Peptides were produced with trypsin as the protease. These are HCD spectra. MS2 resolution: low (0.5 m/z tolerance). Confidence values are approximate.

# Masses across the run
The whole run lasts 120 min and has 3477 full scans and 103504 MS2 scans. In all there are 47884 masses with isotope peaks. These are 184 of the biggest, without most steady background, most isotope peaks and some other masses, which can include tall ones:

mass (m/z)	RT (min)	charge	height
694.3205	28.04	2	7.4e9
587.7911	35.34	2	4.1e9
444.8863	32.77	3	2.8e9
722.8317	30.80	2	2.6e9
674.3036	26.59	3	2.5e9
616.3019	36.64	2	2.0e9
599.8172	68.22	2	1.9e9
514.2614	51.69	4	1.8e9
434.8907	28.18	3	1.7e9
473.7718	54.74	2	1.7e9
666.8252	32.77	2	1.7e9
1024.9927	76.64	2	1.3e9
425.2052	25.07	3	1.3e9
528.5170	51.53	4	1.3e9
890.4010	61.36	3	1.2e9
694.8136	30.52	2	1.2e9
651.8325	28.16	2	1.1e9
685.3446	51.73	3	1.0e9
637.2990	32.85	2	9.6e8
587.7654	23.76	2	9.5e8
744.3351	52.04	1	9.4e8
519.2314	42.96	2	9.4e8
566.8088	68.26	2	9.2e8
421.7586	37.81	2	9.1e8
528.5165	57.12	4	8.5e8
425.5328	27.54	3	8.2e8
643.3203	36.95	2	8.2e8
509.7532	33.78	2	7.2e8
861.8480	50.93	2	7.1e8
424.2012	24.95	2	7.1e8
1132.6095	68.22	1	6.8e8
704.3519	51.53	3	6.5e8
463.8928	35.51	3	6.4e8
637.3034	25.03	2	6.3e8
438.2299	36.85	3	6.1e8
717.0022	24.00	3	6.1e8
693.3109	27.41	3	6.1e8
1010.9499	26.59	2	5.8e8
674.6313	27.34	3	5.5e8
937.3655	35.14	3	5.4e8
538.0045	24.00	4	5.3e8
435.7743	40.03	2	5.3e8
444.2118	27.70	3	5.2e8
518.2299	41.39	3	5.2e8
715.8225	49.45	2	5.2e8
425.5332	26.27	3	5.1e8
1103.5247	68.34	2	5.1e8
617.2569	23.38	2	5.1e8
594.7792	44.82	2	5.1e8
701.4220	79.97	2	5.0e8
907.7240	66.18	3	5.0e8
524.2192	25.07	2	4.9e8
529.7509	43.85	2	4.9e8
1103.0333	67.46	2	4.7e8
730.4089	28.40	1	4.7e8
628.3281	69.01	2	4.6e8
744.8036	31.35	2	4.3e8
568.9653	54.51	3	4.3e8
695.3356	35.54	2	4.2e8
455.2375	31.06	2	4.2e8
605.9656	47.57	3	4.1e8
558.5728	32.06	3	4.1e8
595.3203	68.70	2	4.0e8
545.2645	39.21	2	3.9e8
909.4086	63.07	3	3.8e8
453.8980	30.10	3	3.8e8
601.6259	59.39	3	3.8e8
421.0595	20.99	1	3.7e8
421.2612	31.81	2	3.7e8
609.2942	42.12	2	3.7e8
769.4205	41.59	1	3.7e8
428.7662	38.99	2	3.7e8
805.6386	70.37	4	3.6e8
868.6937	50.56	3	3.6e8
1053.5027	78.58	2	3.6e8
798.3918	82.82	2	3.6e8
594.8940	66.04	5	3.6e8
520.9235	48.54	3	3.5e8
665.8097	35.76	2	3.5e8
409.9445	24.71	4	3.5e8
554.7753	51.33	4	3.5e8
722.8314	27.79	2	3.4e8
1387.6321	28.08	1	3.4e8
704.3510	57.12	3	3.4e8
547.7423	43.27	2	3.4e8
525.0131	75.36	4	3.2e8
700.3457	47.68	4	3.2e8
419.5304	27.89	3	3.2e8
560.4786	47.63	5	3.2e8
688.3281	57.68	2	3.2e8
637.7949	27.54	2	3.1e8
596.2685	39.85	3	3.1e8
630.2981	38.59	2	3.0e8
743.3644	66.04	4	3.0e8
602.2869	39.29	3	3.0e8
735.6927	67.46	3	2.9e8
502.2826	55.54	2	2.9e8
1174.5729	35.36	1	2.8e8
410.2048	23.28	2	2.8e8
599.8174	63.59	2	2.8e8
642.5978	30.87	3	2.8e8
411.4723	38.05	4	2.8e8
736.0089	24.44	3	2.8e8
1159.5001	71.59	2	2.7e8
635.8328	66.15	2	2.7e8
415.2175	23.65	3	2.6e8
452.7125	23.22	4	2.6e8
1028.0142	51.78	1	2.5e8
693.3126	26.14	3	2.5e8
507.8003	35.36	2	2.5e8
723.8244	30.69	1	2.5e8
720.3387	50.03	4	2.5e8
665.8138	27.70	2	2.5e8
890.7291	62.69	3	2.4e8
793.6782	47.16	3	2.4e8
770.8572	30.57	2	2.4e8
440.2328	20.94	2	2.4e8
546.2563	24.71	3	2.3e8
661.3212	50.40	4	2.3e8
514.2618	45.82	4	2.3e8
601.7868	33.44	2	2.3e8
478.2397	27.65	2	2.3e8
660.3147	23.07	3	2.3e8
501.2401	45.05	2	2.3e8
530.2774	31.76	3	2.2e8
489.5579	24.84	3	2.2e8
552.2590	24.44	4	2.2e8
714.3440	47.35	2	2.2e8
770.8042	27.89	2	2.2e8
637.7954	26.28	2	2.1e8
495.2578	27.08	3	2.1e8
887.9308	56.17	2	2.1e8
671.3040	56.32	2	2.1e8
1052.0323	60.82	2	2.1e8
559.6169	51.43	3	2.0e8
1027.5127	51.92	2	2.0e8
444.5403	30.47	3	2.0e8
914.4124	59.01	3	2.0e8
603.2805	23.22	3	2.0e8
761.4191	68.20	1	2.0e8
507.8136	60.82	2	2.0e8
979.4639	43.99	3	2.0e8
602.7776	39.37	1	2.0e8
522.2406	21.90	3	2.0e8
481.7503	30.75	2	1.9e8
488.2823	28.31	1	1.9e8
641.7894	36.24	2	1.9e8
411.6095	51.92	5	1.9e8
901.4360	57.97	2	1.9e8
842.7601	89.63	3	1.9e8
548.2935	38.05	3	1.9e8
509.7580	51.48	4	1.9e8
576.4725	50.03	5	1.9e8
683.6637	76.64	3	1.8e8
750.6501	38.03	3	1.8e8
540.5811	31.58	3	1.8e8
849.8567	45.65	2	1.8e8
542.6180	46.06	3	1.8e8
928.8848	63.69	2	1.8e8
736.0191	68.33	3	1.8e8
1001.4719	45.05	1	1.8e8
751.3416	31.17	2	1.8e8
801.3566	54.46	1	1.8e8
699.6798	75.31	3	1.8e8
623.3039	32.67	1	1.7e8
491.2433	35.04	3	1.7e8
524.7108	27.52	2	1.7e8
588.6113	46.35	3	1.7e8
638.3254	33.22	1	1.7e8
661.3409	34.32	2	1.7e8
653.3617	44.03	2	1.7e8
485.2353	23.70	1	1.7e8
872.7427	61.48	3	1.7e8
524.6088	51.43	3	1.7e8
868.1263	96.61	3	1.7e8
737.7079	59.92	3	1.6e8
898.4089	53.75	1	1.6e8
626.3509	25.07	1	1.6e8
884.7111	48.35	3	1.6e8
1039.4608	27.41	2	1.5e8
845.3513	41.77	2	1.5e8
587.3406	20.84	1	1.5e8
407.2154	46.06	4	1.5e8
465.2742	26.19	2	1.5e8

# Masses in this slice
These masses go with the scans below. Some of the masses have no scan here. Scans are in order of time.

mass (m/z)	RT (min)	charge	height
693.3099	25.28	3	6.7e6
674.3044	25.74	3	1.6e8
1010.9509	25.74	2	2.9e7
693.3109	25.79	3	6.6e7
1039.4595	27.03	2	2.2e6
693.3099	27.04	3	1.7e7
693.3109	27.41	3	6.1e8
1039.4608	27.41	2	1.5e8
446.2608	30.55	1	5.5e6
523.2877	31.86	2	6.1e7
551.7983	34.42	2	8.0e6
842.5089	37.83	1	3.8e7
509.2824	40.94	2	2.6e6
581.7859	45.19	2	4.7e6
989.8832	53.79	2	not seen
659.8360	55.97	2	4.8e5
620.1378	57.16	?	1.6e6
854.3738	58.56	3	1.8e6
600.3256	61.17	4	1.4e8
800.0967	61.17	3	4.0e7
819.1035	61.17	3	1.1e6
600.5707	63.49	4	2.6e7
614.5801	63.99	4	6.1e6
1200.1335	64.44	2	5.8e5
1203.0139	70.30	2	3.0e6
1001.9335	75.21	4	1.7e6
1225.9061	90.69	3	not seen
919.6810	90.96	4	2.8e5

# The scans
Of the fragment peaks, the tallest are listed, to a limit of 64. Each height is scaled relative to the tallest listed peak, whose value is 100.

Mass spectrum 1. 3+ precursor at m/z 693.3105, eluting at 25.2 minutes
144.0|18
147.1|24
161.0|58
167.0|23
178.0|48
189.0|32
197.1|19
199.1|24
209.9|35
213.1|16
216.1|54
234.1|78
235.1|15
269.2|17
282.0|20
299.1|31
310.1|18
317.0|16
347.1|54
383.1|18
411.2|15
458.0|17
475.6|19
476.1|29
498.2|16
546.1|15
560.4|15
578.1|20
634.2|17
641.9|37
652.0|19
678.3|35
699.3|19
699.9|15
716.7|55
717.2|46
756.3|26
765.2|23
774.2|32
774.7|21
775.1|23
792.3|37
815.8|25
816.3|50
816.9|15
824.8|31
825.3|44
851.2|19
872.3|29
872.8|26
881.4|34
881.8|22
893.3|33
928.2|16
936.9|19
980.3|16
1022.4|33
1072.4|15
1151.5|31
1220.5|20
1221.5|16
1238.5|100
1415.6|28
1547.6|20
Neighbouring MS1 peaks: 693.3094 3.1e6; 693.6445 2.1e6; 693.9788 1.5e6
Fragment annotation:
m/z 147.1: y1 +K
m/z 234.1: y2 +S
m/z 347.1: y3 +L
m/z 476.1: y4 +E
m/z 678.3: y6 +SD
m/z 792.3: y7 +N
m/z 893.3: y8 +T
m/z 1022.4: y9 +E
m/z 1151.5: y10 +E
m/z 1238.5: y11 +S
m/z 716.7: y12^2 +H(cam)
m/z 1547.6: y13 +D
m/z 774.2: y13^2
m/z 825.3: y14^2 +T
m/z 881.4: y15^2 +L
m/z 189.0: b2 +TS
m/z 317.0: b3 +Q
m/z 1220.5: y11-H2O
m/z 815.8: y14-H2O^2
m/z 872.3: y15-H2O^2
m/z 299.1: b3-H2O
m/z 161.0: a2
m/z 216.1: y2-H2O or b4^2
m/z 936.9: y16-NH3^2 or y16-H2O^2
m/z 1221.5: y11-H2O isotope
Best match: TSQLTDH(cam)SEETNSDELSK
Assignment confidence: 0.85
Other possibilities: something unlisted (0.15)

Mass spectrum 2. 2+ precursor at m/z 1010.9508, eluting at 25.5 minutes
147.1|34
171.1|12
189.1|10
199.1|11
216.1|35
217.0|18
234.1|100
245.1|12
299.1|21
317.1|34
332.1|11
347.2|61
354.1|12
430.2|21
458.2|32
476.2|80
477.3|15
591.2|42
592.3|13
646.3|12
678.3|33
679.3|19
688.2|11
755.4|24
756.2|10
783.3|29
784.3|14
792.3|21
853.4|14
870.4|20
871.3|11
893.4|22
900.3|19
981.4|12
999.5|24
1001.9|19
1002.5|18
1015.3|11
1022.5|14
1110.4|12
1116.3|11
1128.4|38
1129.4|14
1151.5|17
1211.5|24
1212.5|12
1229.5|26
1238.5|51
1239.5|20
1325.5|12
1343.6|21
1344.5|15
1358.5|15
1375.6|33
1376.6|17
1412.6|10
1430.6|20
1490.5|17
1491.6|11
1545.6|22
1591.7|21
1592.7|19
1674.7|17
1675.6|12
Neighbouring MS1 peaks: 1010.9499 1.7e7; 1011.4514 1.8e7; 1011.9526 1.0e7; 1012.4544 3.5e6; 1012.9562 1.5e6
Relative to scan 1, this peptide measures about 57.02 Da lighter. Shared peaks include that scan's y3, y4, y6, y7, y8, y9, y10 and y11. Moved by the same mass, divided by the ion's charge: that scan's y12^2 to 688.2, y13 to 1490.5.
Fragment annotation:
m/z 147.1: y1 +K
m/z 234.1: y2 +S
m/z 347.2: y3 +L
m/z 476.2: y4 +E
m/z 591.2: y5 +D
m/z 678.3: y6 +S
m/z 792.3: y7 +N
m/z 893.4: y8 +T
m/z 1022.5: y9 +E
m/z 1151.5: y10 +E
m/z 1238.5: y11 +S
m/z 1375.6: y12 +H
m/z 688.2: y12^2
m/z 1490.5: y13 +D
m/z 1591.7: y14 +T
m/z 189.1: b2 +TS
m/z 317.1: b3 +Q
m/z 430.2: b4 +L
m/z 646.3: b6 +TD
m/z 783.3: b7 +H
m/z 870.4: b8 +S
m/z 999.5: b9 +E
m/z 1128.4: b10 +E
m/z 1229.5: b11 +T
m/z 1343.6: b12 +N
m/z 1430.6: b13 +S
m/z 1545.6: b14 +D
m/z 1674.7: b15 +E
m/z 216.1: y2-H2O
m/z 458.2: y4-H2O
m/z 1358.5: y12-NH3
m/z 171.1: b2-H2O
m/z 299.1: b3-H2O
m/z 853.4: b8-NH3
m/z 981.4: b9-H2O
m/z 1110.4: b10-H2O
m/z 1211.5: b11-H2O
m/z 1325.5: b12-H2O
m/z 1412.6: b13-H2O
m/z 755.4: a7
m/z 1001.9: precursor-H2O^2
m/z 477.3: y4 isotope
m/z 592.3: y5 isotope
m/z 784.3: b7 isotope
m/z 871.3: b8 isotope
m/z 1129.4: b10 isotope
m/z 1239.5: y11 isotope
m/z 1344.5: b12 isotope
m/z 1376.6: y12 isotope
m/z 1491.6: y13 isotope
m/z 1592.7: y14 isotope
m/z 1675.6: b15 isotope
Best match: TSQLTDHSEETNSDELSK
Assignment confidence: 0.99

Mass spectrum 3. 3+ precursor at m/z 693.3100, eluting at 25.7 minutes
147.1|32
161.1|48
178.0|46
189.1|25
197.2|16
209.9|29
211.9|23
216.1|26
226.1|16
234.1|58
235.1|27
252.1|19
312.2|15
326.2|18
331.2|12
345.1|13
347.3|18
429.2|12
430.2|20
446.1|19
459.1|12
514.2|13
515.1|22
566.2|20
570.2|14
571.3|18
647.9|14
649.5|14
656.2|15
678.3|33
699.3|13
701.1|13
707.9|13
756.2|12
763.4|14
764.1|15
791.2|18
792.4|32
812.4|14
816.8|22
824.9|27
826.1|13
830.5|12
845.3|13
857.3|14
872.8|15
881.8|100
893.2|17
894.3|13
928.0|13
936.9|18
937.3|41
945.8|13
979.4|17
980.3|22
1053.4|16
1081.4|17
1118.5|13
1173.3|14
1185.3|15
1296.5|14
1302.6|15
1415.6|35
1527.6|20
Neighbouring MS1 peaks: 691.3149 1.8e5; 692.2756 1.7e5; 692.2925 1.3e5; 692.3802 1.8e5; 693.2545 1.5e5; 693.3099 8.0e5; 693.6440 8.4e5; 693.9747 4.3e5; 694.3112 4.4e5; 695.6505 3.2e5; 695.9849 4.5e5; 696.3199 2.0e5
Fragment annotation:
m/z 147.1: y1 +K
m/z 234.1: y2 +S
m/z 347.3: y3 +L
m/z 678.3: y6 +SDE
m/z 792.4: y7 +N
m/z 824.9: y14^2
m/z 881.8: y15^2 +L
m/z 945.8: y16^2 +Q
m/z 189.1: b2 +TS
m/z 430.2: b4 +QL
m/z 701.1: b12^2
m/z 216.1: y2-H2O
m/z 1415.6: y12-NH3
m/z 707.9: y12-H2O^2
m/z 514.2: b5-NH3
m/z 857.3: b15-H2O^2
m/z 161.1: a2
m/z 812.4: a7
Best match: TSQLTDH(cam)SEETNSDELSK
Assignment confidence: 0.40
Other possibilities: TSQLTDHSE(cam)ETNSDELSK (0.10); TSQLTDHSEE(cam)TNSDELSK (0.10); TSQLTD(cam)HSEETNSDELSK (0.10); something unlisted (0.30)
The site of the modification is ambiguous.

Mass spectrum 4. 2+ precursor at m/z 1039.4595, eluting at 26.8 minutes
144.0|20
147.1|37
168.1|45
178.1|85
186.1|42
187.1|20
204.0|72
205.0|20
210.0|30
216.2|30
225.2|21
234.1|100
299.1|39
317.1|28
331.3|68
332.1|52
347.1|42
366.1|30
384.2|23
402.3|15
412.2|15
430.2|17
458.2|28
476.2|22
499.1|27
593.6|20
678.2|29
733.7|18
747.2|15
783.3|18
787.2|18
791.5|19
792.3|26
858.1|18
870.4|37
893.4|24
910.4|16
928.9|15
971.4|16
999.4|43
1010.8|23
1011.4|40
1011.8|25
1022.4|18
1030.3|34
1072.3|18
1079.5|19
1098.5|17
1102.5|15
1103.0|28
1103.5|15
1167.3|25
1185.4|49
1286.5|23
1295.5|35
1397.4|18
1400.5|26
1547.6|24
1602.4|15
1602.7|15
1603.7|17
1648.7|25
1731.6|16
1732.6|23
The same neutral mass as scan 1, in a different charge state, but 2 min later. A modification may sit on another residue here, which would move the fragments between the two sites. The peaks in common include scan 1's y1, y2, y3, y4, y6, y7, y8 and y13.
Fragment annotation:
m/z 147.1: y1 +K
m/z 234.1: y2 +S
m/z 347.1: y3 +L
m/z 476.2: y4 +E
m/z 678.2: y6 +SD
m/z 792.3: y7 +N
m/z 893.4: y8 +T
m/z 1079.5: y9 +E(cam)
m/z 1295.5: y11 +SE
m/z 1547.6: y13 +DH
m/z 1648.7: y14 +T
m/z 317.1: b3 +TSQ
m/z 430.2: b4 +L
m/z 783.3: b7 +TDH
m/z 870.4: b8 +S
m/z 999.4: b9 +E
m/z 1185.4: b10 +E(cam)
m/z 1286.5: b11 +T
m/z 1400.5: b12 +N
m/z 1602.7: b14 +SD
m/z 1731.6: b15 +E
m/z 458.2: y4-H2O
m/z 299.1: b3-H2O
m/z 412.2: b4-H2O
m/z 402.3: a4
m/z 971.4: a9
m/z 1030.3: precursor-H2O^2
m/z 1603.7: b14 isotope
Best match: TSQLTDHSEE(cam)TNSDELSK
Assignment confidence: 0.80
Other possibilities: TSQLTDHSE(cam)ETNSDELSK (0.10)
The site of the modification is ambiguous.

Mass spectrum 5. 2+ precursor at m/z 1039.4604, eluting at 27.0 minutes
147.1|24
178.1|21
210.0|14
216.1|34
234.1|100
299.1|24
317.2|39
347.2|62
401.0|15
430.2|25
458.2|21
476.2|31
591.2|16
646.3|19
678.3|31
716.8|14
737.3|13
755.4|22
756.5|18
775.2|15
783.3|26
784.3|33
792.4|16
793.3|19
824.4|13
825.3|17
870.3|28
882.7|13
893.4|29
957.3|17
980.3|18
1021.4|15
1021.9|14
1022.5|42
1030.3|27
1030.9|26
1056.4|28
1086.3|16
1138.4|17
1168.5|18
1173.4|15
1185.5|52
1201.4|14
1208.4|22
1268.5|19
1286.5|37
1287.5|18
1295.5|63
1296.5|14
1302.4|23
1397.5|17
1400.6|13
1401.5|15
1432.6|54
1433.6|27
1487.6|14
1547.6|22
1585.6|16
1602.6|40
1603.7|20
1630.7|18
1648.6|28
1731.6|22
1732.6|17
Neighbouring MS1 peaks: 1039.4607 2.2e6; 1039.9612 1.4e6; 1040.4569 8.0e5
Same neutral mass as scan 1, in a different charge state, but 2 min later. A modification may sit on another residue here, which would move the fragments between the two sites. The peaks in common include that scan's y4, y6, y7, y8, y9, y12^2, y13 and y14^2.
Fragment annotation:
m/z 147.1: y1 +K
m/z 234.1: y2 +S
m/z 347.2: y3 +L
m/z 476.2: y4 +E
m/z 591.2: y5 +D
m/z 678.3: y6 +S
m/z 792.4: y7 +N
m/z 893.4: y8 +T
m/z 1022.5: y9 +E
m/z 1208.4: y10 +E(cam)
m/z 1295.5: y11 +S
m/z 1432.6: y12 +H
m/z 716.8: y12^2
m/z 1547.6: y13 +D
m/z 1648.6: y14 +T
m/z 825.3: y14^2
m/z 317.2: b3 +TSQ
m/z 430.2: b4 +L
m/z 646.3: b6 +TD
m/z 783.3: b7 +H
m/z 870.3: b8 +S
m/z 1056.4: b9 +E(cam)
m/z 1185.5: b10 +E
m/z 1286.5: b11 +T
m/z 1400.6: b12 +N
m/z 1487.6: b13 +S
m/z 1602.6: b14 +D
m/z 1731.6: b15 +E
m/z 216.1: y2-H2O
m/z 458.2: y4-H2O
m/z 1630.7: y14-H2O
m/z 299.1: b3-H2O
m/z 1168.5: b10-NH3
m/z 1268.5: b11-H2O
m/z 1585.6: b14-NH3
m/z 1030.3: precursor-H2O^2
m/z 1287.5: b11 isotope
m/z 1296.5: y11 isotope
m/z 1433.6: y12 isotope
m/z 1603.7: b14 isotope
m/z 1732.6: b15 isotope
Best match: TSQLTDHSE(cam)ETNSDELSK
Assignment confidence: 0.90

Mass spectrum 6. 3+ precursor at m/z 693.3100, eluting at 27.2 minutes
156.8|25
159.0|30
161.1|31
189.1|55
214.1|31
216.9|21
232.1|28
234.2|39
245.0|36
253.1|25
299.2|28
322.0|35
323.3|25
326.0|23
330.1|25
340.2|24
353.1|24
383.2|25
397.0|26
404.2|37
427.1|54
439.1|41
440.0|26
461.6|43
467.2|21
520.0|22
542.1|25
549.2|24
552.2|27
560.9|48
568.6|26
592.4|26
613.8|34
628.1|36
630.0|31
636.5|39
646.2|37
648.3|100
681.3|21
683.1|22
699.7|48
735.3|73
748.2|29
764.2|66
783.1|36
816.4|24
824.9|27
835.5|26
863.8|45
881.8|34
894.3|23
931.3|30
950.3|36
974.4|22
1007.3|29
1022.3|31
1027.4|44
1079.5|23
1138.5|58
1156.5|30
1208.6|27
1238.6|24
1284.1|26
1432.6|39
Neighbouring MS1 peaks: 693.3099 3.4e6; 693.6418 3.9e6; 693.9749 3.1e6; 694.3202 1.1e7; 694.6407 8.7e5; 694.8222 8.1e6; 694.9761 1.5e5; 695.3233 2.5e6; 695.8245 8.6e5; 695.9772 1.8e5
Fragment annotation:
m/z 234.2: y2 +SK
m/z 648.3: y5 +DE(cam)L
m/z 735.3: y6 +S
m/z 950.3: y8 +TN
m/z 1079.5: y9 +E
m/z 1208.6: y10 +E
m/z 1432.6: y12 +HS
m/z 824.9: y14^2 +TD
m/z 881.8: y15^2 +L
m/z 189.1: b2 +TS
m/z 646.2: b6
m/z 330.1: y3-NH3
m/z 299.2: b3-H2O
m/z 161.1: a2
Best match: TSQLTDHSEETNSDE(cam)LSK
Assignment confidence: 0.35
Other possibilities: TSQLTDHSEETNSD(cam)ELSK (0.30); something unlisted (0.35)
The site of the modification is ambiguous.

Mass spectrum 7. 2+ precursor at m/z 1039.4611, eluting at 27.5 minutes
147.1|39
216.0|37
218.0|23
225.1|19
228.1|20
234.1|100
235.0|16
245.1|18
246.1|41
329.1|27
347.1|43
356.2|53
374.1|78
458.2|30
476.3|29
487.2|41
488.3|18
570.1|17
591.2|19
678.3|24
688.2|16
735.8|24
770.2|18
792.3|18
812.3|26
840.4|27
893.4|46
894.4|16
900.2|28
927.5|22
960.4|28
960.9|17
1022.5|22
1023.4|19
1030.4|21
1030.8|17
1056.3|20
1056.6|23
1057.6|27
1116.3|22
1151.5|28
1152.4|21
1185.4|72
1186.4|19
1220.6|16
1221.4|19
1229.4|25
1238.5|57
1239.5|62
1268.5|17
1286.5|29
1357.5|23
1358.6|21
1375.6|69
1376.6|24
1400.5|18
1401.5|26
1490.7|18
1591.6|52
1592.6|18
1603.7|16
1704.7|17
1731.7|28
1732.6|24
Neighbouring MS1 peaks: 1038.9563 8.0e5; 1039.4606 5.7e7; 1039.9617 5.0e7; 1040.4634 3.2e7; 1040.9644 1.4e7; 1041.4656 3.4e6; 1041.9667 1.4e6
The same precursor as scan 5 and at about the same time. A modification may sit on another residue here, which would move the fragments between the two sites. The peaks in common include scan 5's y2, y3, y4, y5, y6, y7, y8 and y9.
Fragment annotation:
m/z 147.1: y1 +K
m/z 234.1: y2 +S
m/z 347.1: y3 +L
m/z 476.3: y4 +E
m/z 591.2: y5 +D
m/z 678.3: y6 +S
m/z 792.3: y7 +N
m/z 893.4: y8 +T
m/z 1022.5: y9 +E
m/z 1151.5: y10 +E
m/z 1238.5: y11 +S
m/z 1375.6: y12 +H
m/z 688.2: y12^2
m/z 1490.7: y13 +D
m/z 1591.6: y14 +T
m/z 1704.7: y15 +L
m/z 960.4: y17^2 +SQ
m/z 246.1: b2 +(cam)-TS
m/z 374.1: b3 +Q
m/z 487.2: b4 +L
m/z 840.4: b7 +TDH
m/z 927.5: b8 +S
m/z 1056.3: b9 +E
m/z 1185.4: b10 +E
m/z 1286.5: b11 +T
m/z 1400.5: b12 +N
m/z 1731.7: b15 +SDE
m/z 329.1: y3-H2O
m/z 458.2: y4-H2O
m/z 1220.6: y11-H2O
m/z 1221.4: y11-NH3
m/z 1357.5: y12-H2O
m/z 228.1: b2-H2O
m/z 356.2: b3-H2O
m/z 1268.5: b11-H2O
m/z 218.0: a2
m/z 812.3: a7
m/z 1030.4: precursor-H2O^2
m/z 488.3: b4 isotope
m/z 894.4: y8 isotope
m/z 1152.4: y10 isotope
m/z 1186.4: b10 isotope
m/z 1376.6: y12 isotope
m/z 1592.6: y14 isotope
m/z 1732.6: b15 isotope
Best match: (cam)-TSQLTDHSEETNSDELSK
Assignment confidence: 0.85
Other possibilities: something unlisted (0.15)

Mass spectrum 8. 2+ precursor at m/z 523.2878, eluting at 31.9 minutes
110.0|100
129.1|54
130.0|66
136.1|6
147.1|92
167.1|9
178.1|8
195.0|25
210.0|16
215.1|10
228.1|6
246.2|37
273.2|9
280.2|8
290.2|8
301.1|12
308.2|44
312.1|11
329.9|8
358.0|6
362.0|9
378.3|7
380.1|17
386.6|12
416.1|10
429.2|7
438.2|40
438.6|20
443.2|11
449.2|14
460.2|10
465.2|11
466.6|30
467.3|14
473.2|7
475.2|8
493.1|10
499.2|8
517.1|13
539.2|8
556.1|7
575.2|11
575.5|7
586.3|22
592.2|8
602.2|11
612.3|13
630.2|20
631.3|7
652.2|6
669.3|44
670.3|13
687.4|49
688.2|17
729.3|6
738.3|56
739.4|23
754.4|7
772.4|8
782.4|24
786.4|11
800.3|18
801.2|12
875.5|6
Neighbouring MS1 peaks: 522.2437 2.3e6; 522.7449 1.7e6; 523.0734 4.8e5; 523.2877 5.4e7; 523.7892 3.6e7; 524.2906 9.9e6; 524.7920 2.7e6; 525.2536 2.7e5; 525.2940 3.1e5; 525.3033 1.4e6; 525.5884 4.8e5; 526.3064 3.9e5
Fragment annotation:
m/z 147.1: y1 +K
m/z 246.2: y2 +V
m/z 460.2: y4 +TL
m/z 575.5: y5 +D
m/z 738.3: y6 +Y
m/z 875.5: y7 +H
m/z 438.2: y7^2
m/z 308.2: b3 +LGH
m/z 586.3: b5 +YD
m/z 687.4: b6 +T
m/z 800.3: b7 +L
m/z 129.1: y1-H2O
m/z 228.1: y2-H2O
m/z 429.2: y7-H2O^2
m/z 290.2: b3-H2O
m/z 669.3: b6-H2O
m/z 782.4: b7-H2O
m/z 280.2: a3
m/z 772.4: a7
m/z 110.0: immonium H
m/z 136.1: immonium Y
m/z 670.3: b6-H2O isotope
m/z 688.2: b6 isotope
m/z 739.4: y6 isotope
m/z 801.2: b7 isotope
Best match: LGHYDTLVK
Assignment confidence: 0.99

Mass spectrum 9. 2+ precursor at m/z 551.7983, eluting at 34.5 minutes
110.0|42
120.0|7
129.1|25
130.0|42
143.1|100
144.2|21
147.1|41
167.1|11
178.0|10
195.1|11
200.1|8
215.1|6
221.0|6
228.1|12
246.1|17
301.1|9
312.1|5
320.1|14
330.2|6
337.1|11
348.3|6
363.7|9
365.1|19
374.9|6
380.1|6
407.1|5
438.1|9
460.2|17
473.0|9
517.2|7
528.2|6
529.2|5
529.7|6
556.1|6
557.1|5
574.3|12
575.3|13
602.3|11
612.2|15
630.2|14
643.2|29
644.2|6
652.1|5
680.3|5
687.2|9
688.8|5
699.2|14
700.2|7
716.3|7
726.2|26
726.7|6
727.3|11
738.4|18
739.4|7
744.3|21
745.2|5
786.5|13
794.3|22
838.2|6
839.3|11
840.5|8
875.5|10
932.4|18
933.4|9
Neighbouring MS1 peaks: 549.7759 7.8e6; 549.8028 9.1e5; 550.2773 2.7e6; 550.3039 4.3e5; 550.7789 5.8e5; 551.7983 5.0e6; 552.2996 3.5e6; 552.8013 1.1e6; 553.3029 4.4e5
Relative to scan 8, this peptide measures about 57.02 Da heavier. Recurring here: scan 8's y1, y2, y4, y5, y6 and y7. Moved by the same mass: scan 8's b3 to 365.1, b5 to 643.2, b6 to 744.3.
Fragment annotation:
m/z 147.1: y1 +K
m/z 246.1: y2 +V
m/z 460.2: y4 +TL
m/z 575.3: y5 +D
m/z 738.4: y6 +Y
m/z 875.5: y7 +H
m/z 932.4: y8 +G
m/z 365.1: b3 +(cam)-LGH
m/z 528.2: b4 +Y
m/z 643.2: b5 +D
m/z 744.3: b6 +T
m/z 129.1: y1-H2O
m/z 130.0: y1-NH3
m/z 726.2: b6-H2O
m/z 839.3: b7-H2O
m/z 143.1: a1
m/z 200.1: a2
m/z 337.1: a3
m/z 716.3: a6
m/z 228.1: b2 or y2-H2O
m/z 110.0: immonium H
m/z 644.2: b5 isotope
m/z 739.4: y6 isotope
m/z 745.2: b6 isotope
m/z 933.4: y8 isotope
Best match: (cam)-LGHYDTLVK
Assignment confidence: 0.85
Other possibilities: something unlisted (0.15)

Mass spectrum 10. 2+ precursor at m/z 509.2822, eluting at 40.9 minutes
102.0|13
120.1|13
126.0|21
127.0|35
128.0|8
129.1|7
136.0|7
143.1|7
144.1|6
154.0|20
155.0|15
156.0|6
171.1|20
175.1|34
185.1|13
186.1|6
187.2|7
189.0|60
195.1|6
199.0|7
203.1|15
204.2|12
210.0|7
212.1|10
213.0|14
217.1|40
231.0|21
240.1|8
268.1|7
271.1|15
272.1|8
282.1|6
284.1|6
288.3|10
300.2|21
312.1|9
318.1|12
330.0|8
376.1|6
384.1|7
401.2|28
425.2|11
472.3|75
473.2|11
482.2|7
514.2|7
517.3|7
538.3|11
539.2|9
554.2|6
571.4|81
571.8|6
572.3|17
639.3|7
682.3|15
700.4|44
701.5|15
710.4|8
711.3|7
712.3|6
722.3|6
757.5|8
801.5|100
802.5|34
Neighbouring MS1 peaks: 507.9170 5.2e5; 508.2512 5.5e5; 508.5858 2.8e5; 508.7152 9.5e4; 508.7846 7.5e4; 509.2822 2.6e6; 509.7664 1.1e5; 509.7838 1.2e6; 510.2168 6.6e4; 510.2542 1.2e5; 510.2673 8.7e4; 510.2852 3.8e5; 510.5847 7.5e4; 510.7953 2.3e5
Fragment annotation:
m/z 175.1: y1 +R
m/z 288.3: y2 +I
m/z 401.2: y3 +L
m/z 472.3: y4 +A
m/z 571.4: y5 +V
m/z 700.4: y6 +E
m/z 801.5: y7 +T
m/z 217.1: b2 +SE
m/z 318.1: b3 +T
m/z 271.1: y2-NH3
m/z 384.1: y3-NH3
m/z 199.0: b2-H2O
m/z 300.2: b3-H2O
m/z 189.0: a2
m/z 473.2: y4 isotope
m/z 701.5: y6 isotope
m/z 802.5: y7 isotope
Best match: SETEVALIR
Assignment confidence: 0.99

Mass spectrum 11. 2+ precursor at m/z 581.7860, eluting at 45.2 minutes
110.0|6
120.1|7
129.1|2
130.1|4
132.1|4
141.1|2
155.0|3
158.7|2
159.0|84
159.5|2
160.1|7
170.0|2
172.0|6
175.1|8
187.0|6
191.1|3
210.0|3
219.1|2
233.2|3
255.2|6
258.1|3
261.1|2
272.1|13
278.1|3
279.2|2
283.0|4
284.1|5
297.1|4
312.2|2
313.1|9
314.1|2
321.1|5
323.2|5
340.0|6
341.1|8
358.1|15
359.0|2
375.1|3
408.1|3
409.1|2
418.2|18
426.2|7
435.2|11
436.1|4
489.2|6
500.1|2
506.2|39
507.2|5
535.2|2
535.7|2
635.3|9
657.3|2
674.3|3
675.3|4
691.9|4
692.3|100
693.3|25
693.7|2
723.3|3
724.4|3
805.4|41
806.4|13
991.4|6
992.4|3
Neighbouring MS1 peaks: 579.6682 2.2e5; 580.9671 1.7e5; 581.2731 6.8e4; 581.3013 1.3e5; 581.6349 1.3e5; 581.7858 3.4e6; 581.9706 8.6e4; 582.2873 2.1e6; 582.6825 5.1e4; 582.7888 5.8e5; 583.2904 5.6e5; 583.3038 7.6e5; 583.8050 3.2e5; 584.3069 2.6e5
Fragment annotation:
m/z 175.1: y1 +R
m/z 435.2: y3 +PY
m/z 506.2: y4 +A
m/z 635.3: y5 +E
m/z 692.3: y6 +G
m/z 805.4: y7 +I
m/z 991.4: y8 +W
m/z 172.0: b2 +GN
m/z 358.1: b3 +W
m/z 657.3: b6 +IGE
m/z 321.1: y2-NH3
m/z 418.2: y3-NH3
m/z 489.2: y4-NH3
m/z 674.3: y6-H2O
m/z 675.3: y6-NH3
m/z 155.0: b2-NH3
m/z 340.0: b3-H2O
m/z 341.1: b3-NH3
m/z 159.0: immonium W
m/z 359.0: b3 isotope
m/z 436.1: y3 isotope
m/z 507.2: y4 isotope
m/z 693.3: y6 isotope
m/z 806.4: y7 isotope
m/z 992.4: y8 isotope
Best match: GNWIGEAPYR
Assignment confidence: 0.98

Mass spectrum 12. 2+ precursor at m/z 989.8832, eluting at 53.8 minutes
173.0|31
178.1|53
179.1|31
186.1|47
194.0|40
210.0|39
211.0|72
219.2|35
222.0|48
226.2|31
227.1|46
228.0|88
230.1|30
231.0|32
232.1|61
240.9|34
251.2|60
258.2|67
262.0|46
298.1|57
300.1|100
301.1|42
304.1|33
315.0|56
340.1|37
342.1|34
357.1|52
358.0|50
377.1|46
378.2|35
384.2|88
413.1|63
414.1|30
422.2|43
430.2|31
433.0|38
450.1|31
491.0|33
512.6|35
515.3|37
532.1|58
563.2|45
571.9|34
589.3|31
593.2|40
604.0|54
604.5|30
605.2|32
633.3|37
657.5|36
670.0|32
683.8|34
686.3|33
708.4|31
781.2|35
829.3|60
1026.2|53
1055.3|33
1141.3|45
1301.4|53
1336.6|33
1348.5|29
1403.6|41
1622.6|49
Fragment annotation:
m/z 384.2: y3 +HLD
m/z 1026.2: y8
m/z 1141.3: y9 +D
m/z 1301.4: y10 +C(cam)
m/z 1622.6: y13 +GYT
m/z 228.0: b2 +VQ
m/z 357.1: b3 +E
m/z 414.1: b4 +G
m/z 210.0: b2-H2O
m/z 211.0: b2-NH3
m/z 340.1: b3-NH3
Best match: VQEGYTC(cam)DC(cam)FDGYHLD
Assignment confidence: 0.99

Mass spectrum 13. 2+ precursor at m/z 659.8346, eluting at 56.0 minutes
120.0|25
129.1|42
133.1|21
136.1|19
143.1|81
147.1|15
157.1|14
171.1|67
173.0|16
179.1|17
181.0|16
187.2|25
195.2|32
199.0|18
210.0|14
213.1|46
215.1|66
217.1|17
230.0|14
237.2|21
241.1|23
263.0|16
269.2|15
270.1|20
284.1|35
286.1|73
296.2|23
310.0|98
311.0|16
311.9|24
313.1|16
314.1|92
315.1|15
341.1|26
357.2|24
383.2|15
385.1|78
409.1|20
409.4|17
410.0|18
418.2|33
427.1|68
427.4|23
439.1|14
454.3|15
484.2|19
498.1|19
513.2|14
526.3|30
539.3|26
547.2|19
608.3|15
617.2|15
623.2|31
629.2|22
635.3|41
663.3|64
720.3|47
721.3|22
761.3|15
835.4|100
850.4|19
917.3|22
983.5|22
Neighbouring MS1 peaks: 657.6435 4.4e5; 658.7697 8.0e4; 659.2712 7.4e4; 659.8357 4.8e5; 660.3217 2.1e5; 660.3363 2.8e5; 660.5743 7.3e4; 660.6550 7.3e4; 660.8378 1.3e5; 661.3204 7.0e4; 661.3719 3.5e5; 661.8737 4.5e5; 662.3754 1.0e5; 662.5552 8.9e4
Fragment annotation:
m/z 173.0: y2 +GP
m/z 310.0: y3 +H
m/z 409.1: y4 +V
m/z 623.2: y6 +VD
m/z 835.4: y8 +PD
m/z 418.2: y8^2
m/z 215.1: b2 +VD
m/z 314.1: b3 +V
m/z 385.1: b4 +A
m/z 484.2: b5 +V
m/z 286.1: a3
m/z 357.2: a4
Best match: VDVAVPDVDVHGP
Assignment confidence: 0.99

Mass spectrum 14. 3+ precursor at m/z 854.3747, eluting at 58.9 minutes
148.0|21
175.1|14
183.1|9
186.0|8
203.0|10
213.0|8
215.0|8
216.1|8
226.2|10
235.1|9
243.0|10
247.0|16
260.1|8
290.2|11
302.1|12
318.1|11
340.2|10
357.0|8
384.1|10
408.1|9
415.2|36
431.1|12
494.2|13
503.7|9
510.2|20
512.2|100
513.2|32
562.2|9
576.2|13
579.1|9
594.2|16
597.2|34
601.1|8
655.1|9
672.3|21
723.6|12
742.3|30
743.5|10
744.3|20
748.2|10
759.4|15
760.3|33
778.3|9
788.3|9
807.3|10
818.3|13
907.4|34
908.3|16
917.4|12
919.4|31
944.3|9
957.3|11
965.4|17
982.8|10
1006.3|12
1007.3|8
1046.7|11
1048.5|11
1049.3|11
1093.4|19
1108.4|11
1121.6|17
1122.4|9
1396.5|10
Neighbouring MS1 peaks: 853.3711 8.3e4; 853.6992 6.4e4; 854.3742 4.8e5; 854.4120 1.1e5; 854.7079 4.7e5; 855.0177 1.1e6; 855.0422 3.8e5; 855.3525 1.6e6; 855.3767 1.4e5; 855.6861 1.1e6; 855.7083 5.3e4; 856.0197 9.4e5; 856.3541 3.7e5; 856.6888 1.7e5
Fragment annotation:
m/z 318.1: y4
m/z 415.2: y5 +P
m/z 512.2: y6 +P
m/z 672.3: y7 +C(cam)
m/z 759.4: y8 +S
m/z 919.4: y9 +C(cam)
m/z 1048.5: y10 +E
m/z 778.3: y15^2
m/z 982.8: y18^2 +YFV
m/z 510.2: b5
m/z 597.2: b6 +S
m/z 760.3: b7 +Y
m/z 907.4: b8 +F
m/z 1006.3: b9 +V
m/z 1121.6: b10 +D
m/z 186.0: y2-H2O
m/z 494.2: y6-H2O
m/z 579.1: b6-H2O
m/z 226.2: a2
m/z 1093.4: a10
m/z 742.3: b7-H2O or y8-NH3
m/z 513.2: y6 isotope
m/z 908.3: b8 isotope
m/z 1007.3: b9 isotope
Best match: (cam)-VPAGQSYFVDFGSTEC(cam)SC(cam)PPGGGK
Assignment confidence: 0.60
Other possibilities: something unlisted (0.40)

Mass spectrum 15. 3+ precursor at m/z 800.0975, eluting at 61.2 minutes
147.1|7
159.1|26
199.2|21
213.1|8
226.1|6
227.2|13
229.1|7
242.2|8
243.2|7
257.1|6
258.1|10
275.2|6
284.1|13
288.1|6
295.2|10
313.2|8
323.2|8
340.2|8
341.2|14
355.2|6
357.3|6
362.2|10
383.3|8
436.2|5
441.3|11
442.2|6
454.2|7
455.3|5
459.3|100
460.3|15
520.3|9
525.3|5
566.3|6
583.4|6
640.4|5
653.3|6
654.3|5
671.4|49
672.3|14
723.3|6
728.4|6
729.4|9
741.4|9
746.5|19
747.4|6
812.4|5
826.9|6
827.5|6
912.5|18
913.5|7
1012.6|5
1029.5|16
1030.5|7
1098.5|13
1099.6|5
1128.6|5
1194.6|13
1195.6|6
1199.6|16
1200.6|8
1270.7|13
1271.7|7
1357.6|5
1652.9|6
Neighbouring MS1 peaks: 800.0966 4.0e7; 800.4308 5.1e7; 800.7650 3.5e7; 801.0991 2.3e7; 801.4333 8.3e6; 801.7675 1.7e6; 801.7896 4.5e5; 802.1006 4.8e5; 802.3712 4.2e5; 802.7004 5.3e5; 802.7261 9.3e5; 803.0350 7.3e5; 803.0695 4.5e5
Fragment annotation:
m/z 147.1: y1 +K
m/z 275.2: y2 +Q
m/z 362.2: y3 +S
m/z 459.3: y4 +P
m/z 671.4: y6 +PD
m/z 912.5: y8 +LK
m/z 1098.5: y9 +W
m/z 1270.7: y11 +AT
m/z 1652.9: y15
m/z 826.9: y15^2
m/z 227.2: b2 +LL
m/z 341.2: b3 +N
m/z 583.4: b5 +NK
m/z 746.5: b6 +Y
m/z 1128.6: b10
m/z 257.1: y2-H2O
m/z 258.1: y2-NH3
m/z 441.3: y4-H2O
m/z 653.3: y6-H2O
m/z 323.2: b3-H2O
m/z 566.3: b5-NH3
m/z 728.4: b6-H2O
m/z 729.4: b6-NH3
m/z 1012.6: b9-NH3
m/z 199.2: a2
m/z 313.2: a3
m/z 1029.5: b9 or y18^2
m/z 1199.6: y10 or b11
m/z 159.1: immonium W
m/z 460.3: y4 isotope
m/z 672.3: y6 isotope
m/z 747.4: b6 isotope
m/z 913.5: y8 isotope
m/z 1099.6: y9 isotope
m/z 1271.7: y11 isotope
Best match: LLNNKYPDAVATWLKPDPSQK
Assignment confidence: 0.99

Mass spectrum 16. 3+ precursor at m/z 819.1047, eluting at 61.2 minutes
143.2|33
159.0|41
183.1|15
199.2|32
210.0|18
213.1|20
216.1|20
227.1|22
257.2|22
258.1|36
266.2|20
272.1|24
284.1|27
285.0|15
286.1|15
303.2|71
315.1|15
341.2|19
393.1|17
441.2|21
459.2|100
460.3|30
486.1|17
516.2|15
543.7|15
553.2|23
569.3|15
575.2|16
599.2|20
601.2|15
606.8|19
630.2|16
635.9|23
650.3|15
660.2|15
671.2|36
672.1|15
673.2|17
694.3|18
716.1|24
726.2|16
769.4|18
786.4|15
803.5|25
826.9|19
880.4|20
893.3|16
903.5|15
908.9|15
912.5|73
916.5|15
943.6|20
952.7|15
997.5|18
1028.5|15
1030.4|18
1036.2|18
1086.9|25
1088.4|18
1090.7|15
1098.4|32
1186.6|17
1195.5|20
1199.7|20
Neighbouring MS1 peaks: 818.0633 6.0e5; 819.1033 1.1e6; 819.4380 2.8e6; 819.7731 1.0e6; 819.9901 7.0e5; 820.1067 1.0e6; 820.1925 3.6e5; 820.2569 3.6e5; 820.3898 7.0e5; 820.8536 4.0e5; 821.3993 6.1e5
Fragment annotation:
m/z 459.2: y4
m/z 671.2: y6 +PD
m/z 912.5: y8 +LK
m/z 1098.4: y9 +W
m/z 1199.7: y10 +T
m/z 635.9: y11^2 +A
m/z 826.9: y15^2
m/z 908.9: y16^2 +Y
m/z 227.1: b2 +LL
m/z 341.2: b3 +N
m/z 803.5: b6 +NK(cam)Y
m/z 543.7: b9^2 +PDA
m/z 893.3: b15^2
m/z 257.2: y2-H2O
m/z 258.1: y2-NH3
m/z 441.2: y4-H2O
m/z 786.4: b6-NH3
m/z 997.5: b8-H2O
m/z 199.2: a2
m/z 159.0: immonium W
m/z 460.3: y4 isotope
m/z 672.1: y6 isotope
Best match: LLNNK(cam)YPDAVATWLKPDPSQK
Assignment confidence: 0.35
Other possibilities: (cam)-LLNNKYPDAVATWLKPDPSQK (0.20); something unlisted (0.45)
The site of the modification is ambiguous.

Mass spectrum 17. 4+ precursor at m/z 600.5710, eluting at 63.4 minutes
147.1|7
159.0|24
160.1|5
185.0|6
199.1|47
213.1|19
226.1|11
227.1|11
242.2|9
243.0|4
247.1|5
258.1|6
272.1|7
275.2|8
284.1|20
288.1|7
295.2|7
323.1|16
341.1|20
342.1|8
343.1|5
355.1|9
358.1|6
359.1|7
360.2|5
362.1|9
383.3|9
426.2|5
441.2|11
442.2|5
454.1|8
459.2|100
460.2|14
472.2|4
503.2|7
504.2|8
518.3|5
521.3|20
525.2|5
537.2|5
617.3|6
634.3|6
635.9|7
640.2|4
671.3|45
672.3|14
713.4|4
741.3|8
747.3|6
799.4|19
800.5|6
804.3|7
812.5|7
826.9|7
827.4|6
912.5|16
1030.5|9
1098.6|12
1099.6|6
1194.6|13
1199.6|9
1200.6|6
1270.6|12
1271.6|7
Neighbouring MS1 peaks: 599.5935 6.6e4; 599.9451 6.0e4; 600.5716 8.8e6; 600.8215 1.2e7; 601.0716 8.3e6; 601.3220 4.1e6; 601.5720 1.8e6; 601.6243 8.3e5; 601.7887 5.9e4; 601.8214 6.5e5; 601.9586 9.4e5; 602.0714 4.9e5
Fragment annotation:
m/z 147.1: y1 +K
m/z 275.2: y2 +Q
m/z 362.1: y3 +S
m/z 459.2: y4 +P
m/z 671.3: y6 +PD
m/z 799.4: y7 +K
m/z 912.5: y8 +L
m/z 1098.6: y9 +W
m/z 1199.6: y10 +T
m/z 1270.6: y11 +A
m/z 635.9: y11^2
m/z 826.9: y15^2
m/z 227.1: b2 +LL
m/z 747.3: b6
m/z 1030.5: b9 +PDA
m/z 1200.6: b11 +VA
m/z 258.1: y2-NH3
m/z 441.2: y4-H2O
m/z 199.1: a2
m/z 159.0: immonium W
m/z 460.2: y4 isotope
m/z 672.3: y6 isotope
m/z 800.5: y7 isotope
m/z 1099.6: y9 isotope
m/z 1271.6: y11 isotope
Best match: LLN(deam)NKYPDAVATWLKPDPSQK
Assignment confidence: 0.50
Other possibilities: LLNN(deam)KYPDAVATWLKPDPSQK (0.45)
The site of the modification is ambiguous.

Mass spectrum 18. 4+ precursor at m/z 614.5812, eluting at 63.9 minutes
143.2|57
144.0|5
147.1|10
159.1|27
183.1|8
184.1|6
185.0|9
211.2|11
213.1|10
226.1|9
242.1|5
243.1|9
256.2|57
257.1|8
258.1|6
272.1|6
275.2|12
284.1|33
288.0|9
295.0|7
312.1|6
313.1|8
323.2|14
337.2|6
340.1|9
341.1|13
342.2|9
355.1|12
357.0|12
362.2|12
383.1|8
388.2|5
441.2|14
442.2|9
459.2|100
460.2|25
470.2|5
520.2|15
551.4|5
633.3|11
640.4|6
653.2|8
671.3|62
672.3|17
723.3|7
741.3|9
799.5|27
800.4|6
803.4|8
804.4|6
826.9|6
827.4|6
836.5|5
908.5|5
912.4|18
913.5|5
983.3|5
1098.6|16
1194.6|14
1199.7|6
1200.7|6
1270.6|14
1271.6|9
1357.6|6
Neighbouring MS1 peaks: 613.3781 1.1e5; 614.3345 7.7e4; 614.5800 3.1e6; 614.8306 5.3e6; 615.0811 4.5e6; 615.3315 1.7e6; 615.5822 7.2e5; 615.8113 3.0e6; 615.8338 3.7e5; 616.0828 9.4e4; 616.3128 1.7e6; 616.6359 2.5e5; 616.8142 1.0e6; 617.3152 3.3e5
Relative to scan 15, this peptide measures about 57.03 Da heavier. Recurring here: scan 15's y2, y3, y4, y6, y8, y9, y11 and y15^2. Shifted by that mass: that scan's b2 to 284.1, b5 to 640.4, b6 to 803.4.
Fragment annotation:
m/z 147.1: y1 +K
m/z 275.2: y2 +Q
m/z 362.2: y3 +S
m/z 459.2: y4 +P
m/z 671.3: y6 +PD
m/z 799.5: y7 +K
m/z 912.4: y8 +L
m/z 1098.6: y9 +W
m/z 1199.7: y10 +T
m/z 1270.6: y11 +A
m/z 826.9: y15^2
m/z 908.5: y16^2 +Y
m/z 284.1: b2 +(cam)-LL
m/z 640.4: b5 +NNK
m/z 803.4: b6 +Y
m/z 1357.6: b12
m/z 441.2: y4-H2O
m/z 653.2: y6-H2O
m/z 143.2: a1
m/z 256.2: a2
m/z 159.1: immonium W
m/z 460.2: y4 isotope
m/z 672.3: y6 isotope
m/z 800.4: y7 isotope
m/z 913.5: y8 isotope
m/z 1200.7: y10 isotope
m/z 1271.6: y11 isotope
Best match: (cam)-LLNNKYPDAVATWLKPDPSQK
Assignment confidence: 0.70
Other possibilities: something unlisted (0.30)

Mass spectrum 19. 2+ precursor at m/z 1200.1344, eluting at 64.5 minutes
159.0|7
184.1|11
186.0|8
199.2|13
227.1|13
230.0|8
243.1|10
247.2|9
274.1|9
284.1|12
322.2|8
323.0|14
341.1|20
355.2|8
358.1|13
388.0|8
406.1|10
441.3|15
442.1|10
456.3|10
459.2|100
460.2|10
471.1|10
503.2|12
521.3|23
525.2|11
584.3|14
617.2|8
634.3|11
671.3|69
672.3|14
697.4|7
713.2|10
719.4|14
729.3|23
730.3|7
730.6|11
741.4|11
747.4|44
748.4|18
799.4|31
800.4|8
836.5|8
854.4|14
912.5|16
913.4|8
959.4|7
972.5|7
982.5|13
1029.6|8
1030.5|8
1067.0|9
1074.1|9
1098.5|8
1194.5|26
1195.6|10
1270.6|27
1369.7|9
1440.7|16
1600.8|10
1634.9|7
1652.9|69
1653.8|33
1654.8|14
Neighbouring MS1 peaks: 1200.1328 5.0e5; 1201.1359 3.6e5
Against scan 15, the neutral mass is about 0.98 Da heavier. Shared peaks include scan 15's b2, b3, y4, y6, y8, y9, y11 and y15.
Fragment annotation:
m/z 459.2: y4
m/z 671.3: y6 +PD
m/z 799.4: y7 +K
m/z 912.5: y8 +L
m/z 1098.5: y9 +W
m/z 1270.6: y11 +AT
m/z 1369.7: y12 +V
m/z 1440.7: y13 +A
m/z 1652.9: y15 +PD
m/z 972.5: y17^2 +KY
m/z 227.1: b2 +LL
m/z 341.1: b3 +N
m/z 456.3: b4 +N(deam)
m/z 584.3: b5 +K
m/z 747.4: b6 +Y
m/z 959.4: b8 +PD
m/z 1030.5: b9 +A
m/z 1600.8: b14
m/z 441.3: y4-H2O
m/z 1634.9: y15-H2O
m/z 729.3: b6-H2O
m/z 199.2: a2
m/z 719.4: a6
m/z 159.0: immonium W
m/z 460.2: y4 isotope
m/z 672.3: y6 isotope
m/z 748.4: b6 isotope
m/z 800.4: y7 isotope
m/z 913.4: y8 isotope
m/z 1653.8: y15 isotope
Best match: LLNN(deam)KYPDAVATWLKPDPSQK
Assignment confidence: 0.80
Other possibilities: LLN(deam)NKYPDAVATWLKPDPSQK (0.15)
The site of the modification is ambiguous.

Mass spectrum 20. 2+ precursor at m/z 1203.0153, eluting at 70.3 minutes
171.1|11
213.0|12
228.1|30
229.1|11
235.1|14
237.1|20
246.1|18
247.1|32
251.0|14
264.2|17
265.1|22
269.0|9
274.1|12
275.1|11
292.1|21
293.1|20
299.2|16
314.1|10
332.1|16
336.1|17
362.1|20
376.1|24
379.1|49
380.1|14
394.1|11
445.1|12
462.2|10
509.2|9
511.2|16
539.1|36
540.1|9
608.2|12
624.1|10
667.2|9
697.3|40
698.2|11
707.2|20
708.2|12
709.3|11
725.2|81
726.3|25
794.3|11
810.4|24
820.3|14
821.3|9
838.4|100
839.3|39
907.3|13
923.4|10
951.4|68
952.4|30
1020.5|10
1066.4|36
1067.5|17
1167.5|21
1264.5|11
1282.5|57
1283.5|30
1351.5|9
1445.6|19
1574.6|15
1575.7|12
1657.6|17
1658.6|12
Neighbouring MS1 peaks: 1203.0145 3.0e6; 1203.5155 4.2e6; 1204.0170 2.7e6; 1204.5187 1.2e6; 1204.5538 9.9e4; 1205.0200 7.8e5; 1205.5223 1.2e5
Fragment annotation:
m/z 539.1: b5
m/z 725.2: b6 +W
m/z 838.4: b7 +I
m/z 951.4: b8 +I
m/z 1066.4: b9 +D
m/z 1167.5: b10 +T
m/z 1282.5: b11 +D
m/z 1445.6: b12 +Y
m/z 1574.6: b13 +E
m/z 251.0: y2-H2O
m/z 379.1: y3-H2O
m/z 707.2: b6-H2O
m/z 820.3: b7-H2O
m/z 1264.5: b11-H2O
m/z 1657.6: b14-H2O
m/z 511.2: a5
m/z 697.3: a6
m/z 810.4: a7
m/z 923.4: a8
m/z 269.0: b3-H2O or y2
m/z 540.1: b5 isotope
m/z 726.3: b6 isotope
m/z 839.3: b7 isotope
m/z 952.4: b8 isotope
m/z 1067.5: b9 isotope
m/z 1283.5: b11 isotope
m/z 1575.7: b13 isotope
Best match: GNDDHWIIDTDYETYAVQYS
Assignment confidence: 0.99

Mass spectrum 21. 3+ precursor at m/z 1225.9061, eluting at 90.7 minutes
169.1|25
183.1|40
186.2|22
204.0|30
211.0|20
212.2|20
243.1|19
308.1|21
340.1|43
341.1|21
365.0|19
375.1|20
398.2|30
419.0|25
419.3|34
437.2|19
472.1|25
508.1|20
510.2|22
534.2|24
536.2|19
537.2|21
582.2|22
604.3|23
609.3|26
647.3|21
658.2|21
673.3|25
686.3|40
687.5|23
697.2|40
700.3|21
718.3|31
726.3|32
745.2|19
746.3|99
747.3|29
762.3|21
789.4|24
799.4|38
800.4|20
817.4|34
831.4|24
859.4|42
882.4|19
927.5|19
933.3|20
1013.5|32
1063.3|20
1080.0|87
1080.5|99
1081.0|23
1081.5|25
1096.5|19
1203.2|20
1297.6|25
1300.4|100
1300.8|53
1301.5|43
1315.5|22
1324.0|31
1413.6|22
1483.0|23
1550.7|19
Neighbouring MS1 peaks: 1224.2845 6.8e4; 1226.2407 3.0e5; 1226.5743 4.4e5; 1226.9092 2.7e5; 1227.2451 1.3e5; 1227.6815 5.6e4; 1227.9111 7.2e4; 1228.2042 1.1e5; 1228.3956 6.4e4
Fragment annotation:
m/z 204.0: y2 +GK
m/z 419.3: y4 +SQ
m/z 534.2: y5 +D
m/z 697.2: y6 +Y
m/z 927.5: y8 +DD
m/z 1300.4: y11 +PYL
m/z 1413.6: y12 +L
m/z 1550.7: y13 +H
m/z 1080.5: y18^2
m/z 169.1: b2 +AP
m/z 718.3: b6
m/z 817.4: b7 +V
m/z 186.2: y2-H2O
m/z 700.3: b6-H2O
m/z 799.4: b7-H2O
m/z 789.4: a7
m/z 1203.2: y20-H2O^2 or y10
m/z 800.4: b7-H2O isotope
Best match: APLEC(cam)FVYTTATYPPEWVHLPYLDDYDSQGK
Assignment confidence: 0.90

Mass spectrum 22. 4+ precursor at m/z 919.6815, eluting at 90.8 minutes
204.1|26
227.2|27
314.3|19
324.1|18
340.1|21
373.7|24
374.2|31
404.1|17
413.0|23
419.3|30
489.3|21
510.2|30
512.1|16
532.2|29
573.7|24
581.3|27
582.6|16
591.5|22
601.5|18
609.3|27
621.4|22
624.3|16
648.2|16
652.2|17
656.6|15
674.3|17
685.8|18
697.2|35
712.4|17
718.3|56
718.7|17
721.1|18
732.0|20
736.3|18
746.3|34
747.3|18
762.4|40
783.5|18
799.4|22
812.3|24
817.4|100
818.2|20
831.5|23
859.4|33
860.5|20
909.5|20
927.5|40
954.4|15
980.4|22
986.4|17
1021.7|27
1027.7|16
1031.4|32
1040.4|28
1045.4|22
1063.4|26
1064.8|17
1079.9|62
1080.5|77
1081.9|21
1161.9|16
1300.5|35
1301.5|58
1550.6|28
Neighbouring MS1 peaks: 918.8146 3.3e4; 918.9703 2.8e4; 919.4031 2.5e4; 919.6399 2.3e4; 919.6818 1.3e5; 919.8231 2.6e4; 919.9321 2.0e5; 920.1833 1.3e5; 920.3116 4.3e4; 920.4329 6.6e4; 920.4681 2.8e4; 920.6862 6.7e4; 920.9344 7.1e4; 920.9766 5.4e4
Same neutral mass as scan 21, in a different charge state and at about the same time. The peaks in common include that scan's b7, y2, y4, y6, y8, y11, y13 and y18^2.
Fragment annotation:
m/z 204.1: y2 +GK
m/z 419.3: y4 +SQ
m/z 697.2: y6 +YD
m/z 812.3: y7 +D
m/z 927.5: y8 +D
m/z 1040.4: y9 +L
m/z 1300.5: y11 +PY
m/z 1550.6: y13 +HL
m/z 1031.4: y17^2
m/z 1080.5: y18^2 +P
m/z 1161.9: y19^2 +Y
m/z 718.3: b6
m/z 817.4: b7 +V
m/z 980.4: b8 +Y
m/z 799.4: b7-H2O
m/z 1063.4: b18^2 or b9-H2O
m/z 818.2: b7 isotope
Best match: APLEC(cam)FVYTTATYPPEWVHLPYLDDYDSQGK
Assignment confidence: 0.99

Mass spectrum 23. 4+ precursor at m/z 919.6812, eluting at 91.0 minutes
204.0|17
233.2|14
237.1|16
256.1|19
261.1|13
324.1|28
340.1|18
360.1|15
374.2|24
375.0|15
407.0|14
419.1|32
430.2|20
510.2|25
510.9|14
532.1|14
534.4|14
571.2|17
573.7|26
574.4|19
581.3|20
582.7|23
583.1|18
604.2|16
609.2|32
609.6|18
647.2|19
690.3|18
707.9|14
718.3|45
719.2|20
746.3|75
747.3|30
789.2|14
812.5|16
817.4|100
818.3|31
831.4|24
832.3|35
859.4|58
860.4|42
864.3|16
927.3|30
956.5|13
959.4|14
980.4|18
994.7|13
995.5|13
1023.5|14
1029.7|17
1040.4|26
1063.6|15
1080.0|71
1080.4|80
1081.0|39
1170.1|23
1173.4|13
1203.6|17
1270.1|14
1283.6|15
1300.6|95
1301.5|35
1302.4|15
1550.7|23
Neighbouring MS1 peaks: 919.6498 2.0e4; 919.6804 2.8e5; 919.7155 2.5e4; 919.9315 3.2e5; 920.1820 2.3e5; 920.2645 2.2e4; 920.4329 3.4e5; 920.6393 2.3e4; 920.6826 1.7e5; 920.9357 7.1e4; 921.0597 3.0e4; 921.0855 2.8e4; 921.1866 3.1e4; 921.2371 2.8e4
Same neutral mass as scan 21, at another charge and at about the same time. The peaks in common include that scan's b7, y2, y4, y5, y8, y11, y13 and y18^2.
Fragment annotation:
m/z 204.0: y2 +GK
m/z 419.1: y4 +SQ
m/z 534.4: y5 +D
m/z 927.3: y8 +DDY
m/z 1040.4: y9 +L
m/z 1203.6: y10 +Y
m/z 1300.6: y11 +P
m/z 1550.7: y13 +HL
m/z 1080.4: y18^2
m/z 832.3: y21^3 +ATY
m/z 1170.1: y29^3
m/z 571.2: b5
m/z 718.3: b6 +F
m/z 817.4: b7 +V
m/z 980.4: b8 +Y
m/z 1063.6: b18^2
m/z 1283.6: y11-NH3
m/z 690.3: a6
m/z 719.2: b6 isotope
m/z 818.3: b7 isotope
m/z 1301.5: y11 isotope
Best match: APLEC(cam)FVYTTATYPPEWVHLPYLDDYDSQGK
Assignment confidence: 0.99

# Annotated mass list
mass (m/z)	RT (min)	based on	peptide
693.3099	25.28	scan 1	TSQLTDH(cam)SEETNSDELSK
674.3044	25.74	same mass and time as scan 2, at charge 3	TSQLTDHSEETNSDELSK
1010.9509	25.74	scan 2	TSQLTDHSEETNSDELSK
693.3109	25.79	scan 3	TSQLTDH(cam)SEETNSDELSK (only a guess)
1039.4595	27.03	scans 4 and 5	TSQLTDHSE(cam)ETNSDELSK
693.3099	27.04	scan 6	TSQLTDHSEETNSDE(cam)LSK (only a guess)
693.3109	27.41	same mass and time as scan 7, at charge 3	(cam)-TSQLTDHSEETNSDELSK
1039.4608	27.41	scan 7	(cam)-TSQLTDHSEETNSDELSK
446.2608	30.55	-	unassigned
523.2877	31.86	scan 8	LGHYDTLVK
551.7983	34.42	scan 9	(cam)-LGHYDTLVK
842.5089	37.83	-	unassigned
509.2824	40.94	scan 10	SETEVALIR
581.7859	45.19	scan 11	GNWIGEAPYR
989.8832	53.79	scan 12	VQEGYTC(cam)DC(cam)FDGYHLD
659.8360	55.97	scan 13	VDVAVPDVDVHGP
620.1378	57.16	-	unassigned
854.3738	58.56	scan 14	(cam)-VPAGQSYFVDFGSTEC(cam)SC(cam)PPGGGK (uncertain)
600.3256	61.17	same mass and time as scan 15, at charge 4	LLNNKYPDAVATWLKPDPSQK
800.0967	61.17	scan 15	LLNNKYPDAVATWLKPDPSQK
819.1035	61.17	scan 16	LLNNK(cam)YPDAVATWLKPDPSQK (only a guess)
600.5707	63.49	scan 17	LLN(deam)NKYPDAVATWLKPDPSQK (site uncertain)
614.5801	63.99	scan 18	(cam)-LLNNKYPDAVATWLKPDPSQK (uncertain)
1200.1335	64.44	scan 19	LLNN(deam)KYPDAVATWLKPDPSQK (site uncertain)
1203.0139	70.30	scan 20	GNDDHWIIDTDYETYAVQYS
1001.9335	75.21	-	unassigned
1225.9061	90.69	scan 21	APLEC(cam)FVYTTATYPPEWVHLPYLDDYDSQGK
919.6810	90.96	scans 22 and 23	APLEC(cam)FVYTTATYPPEWVHLPYLDDYDSQGK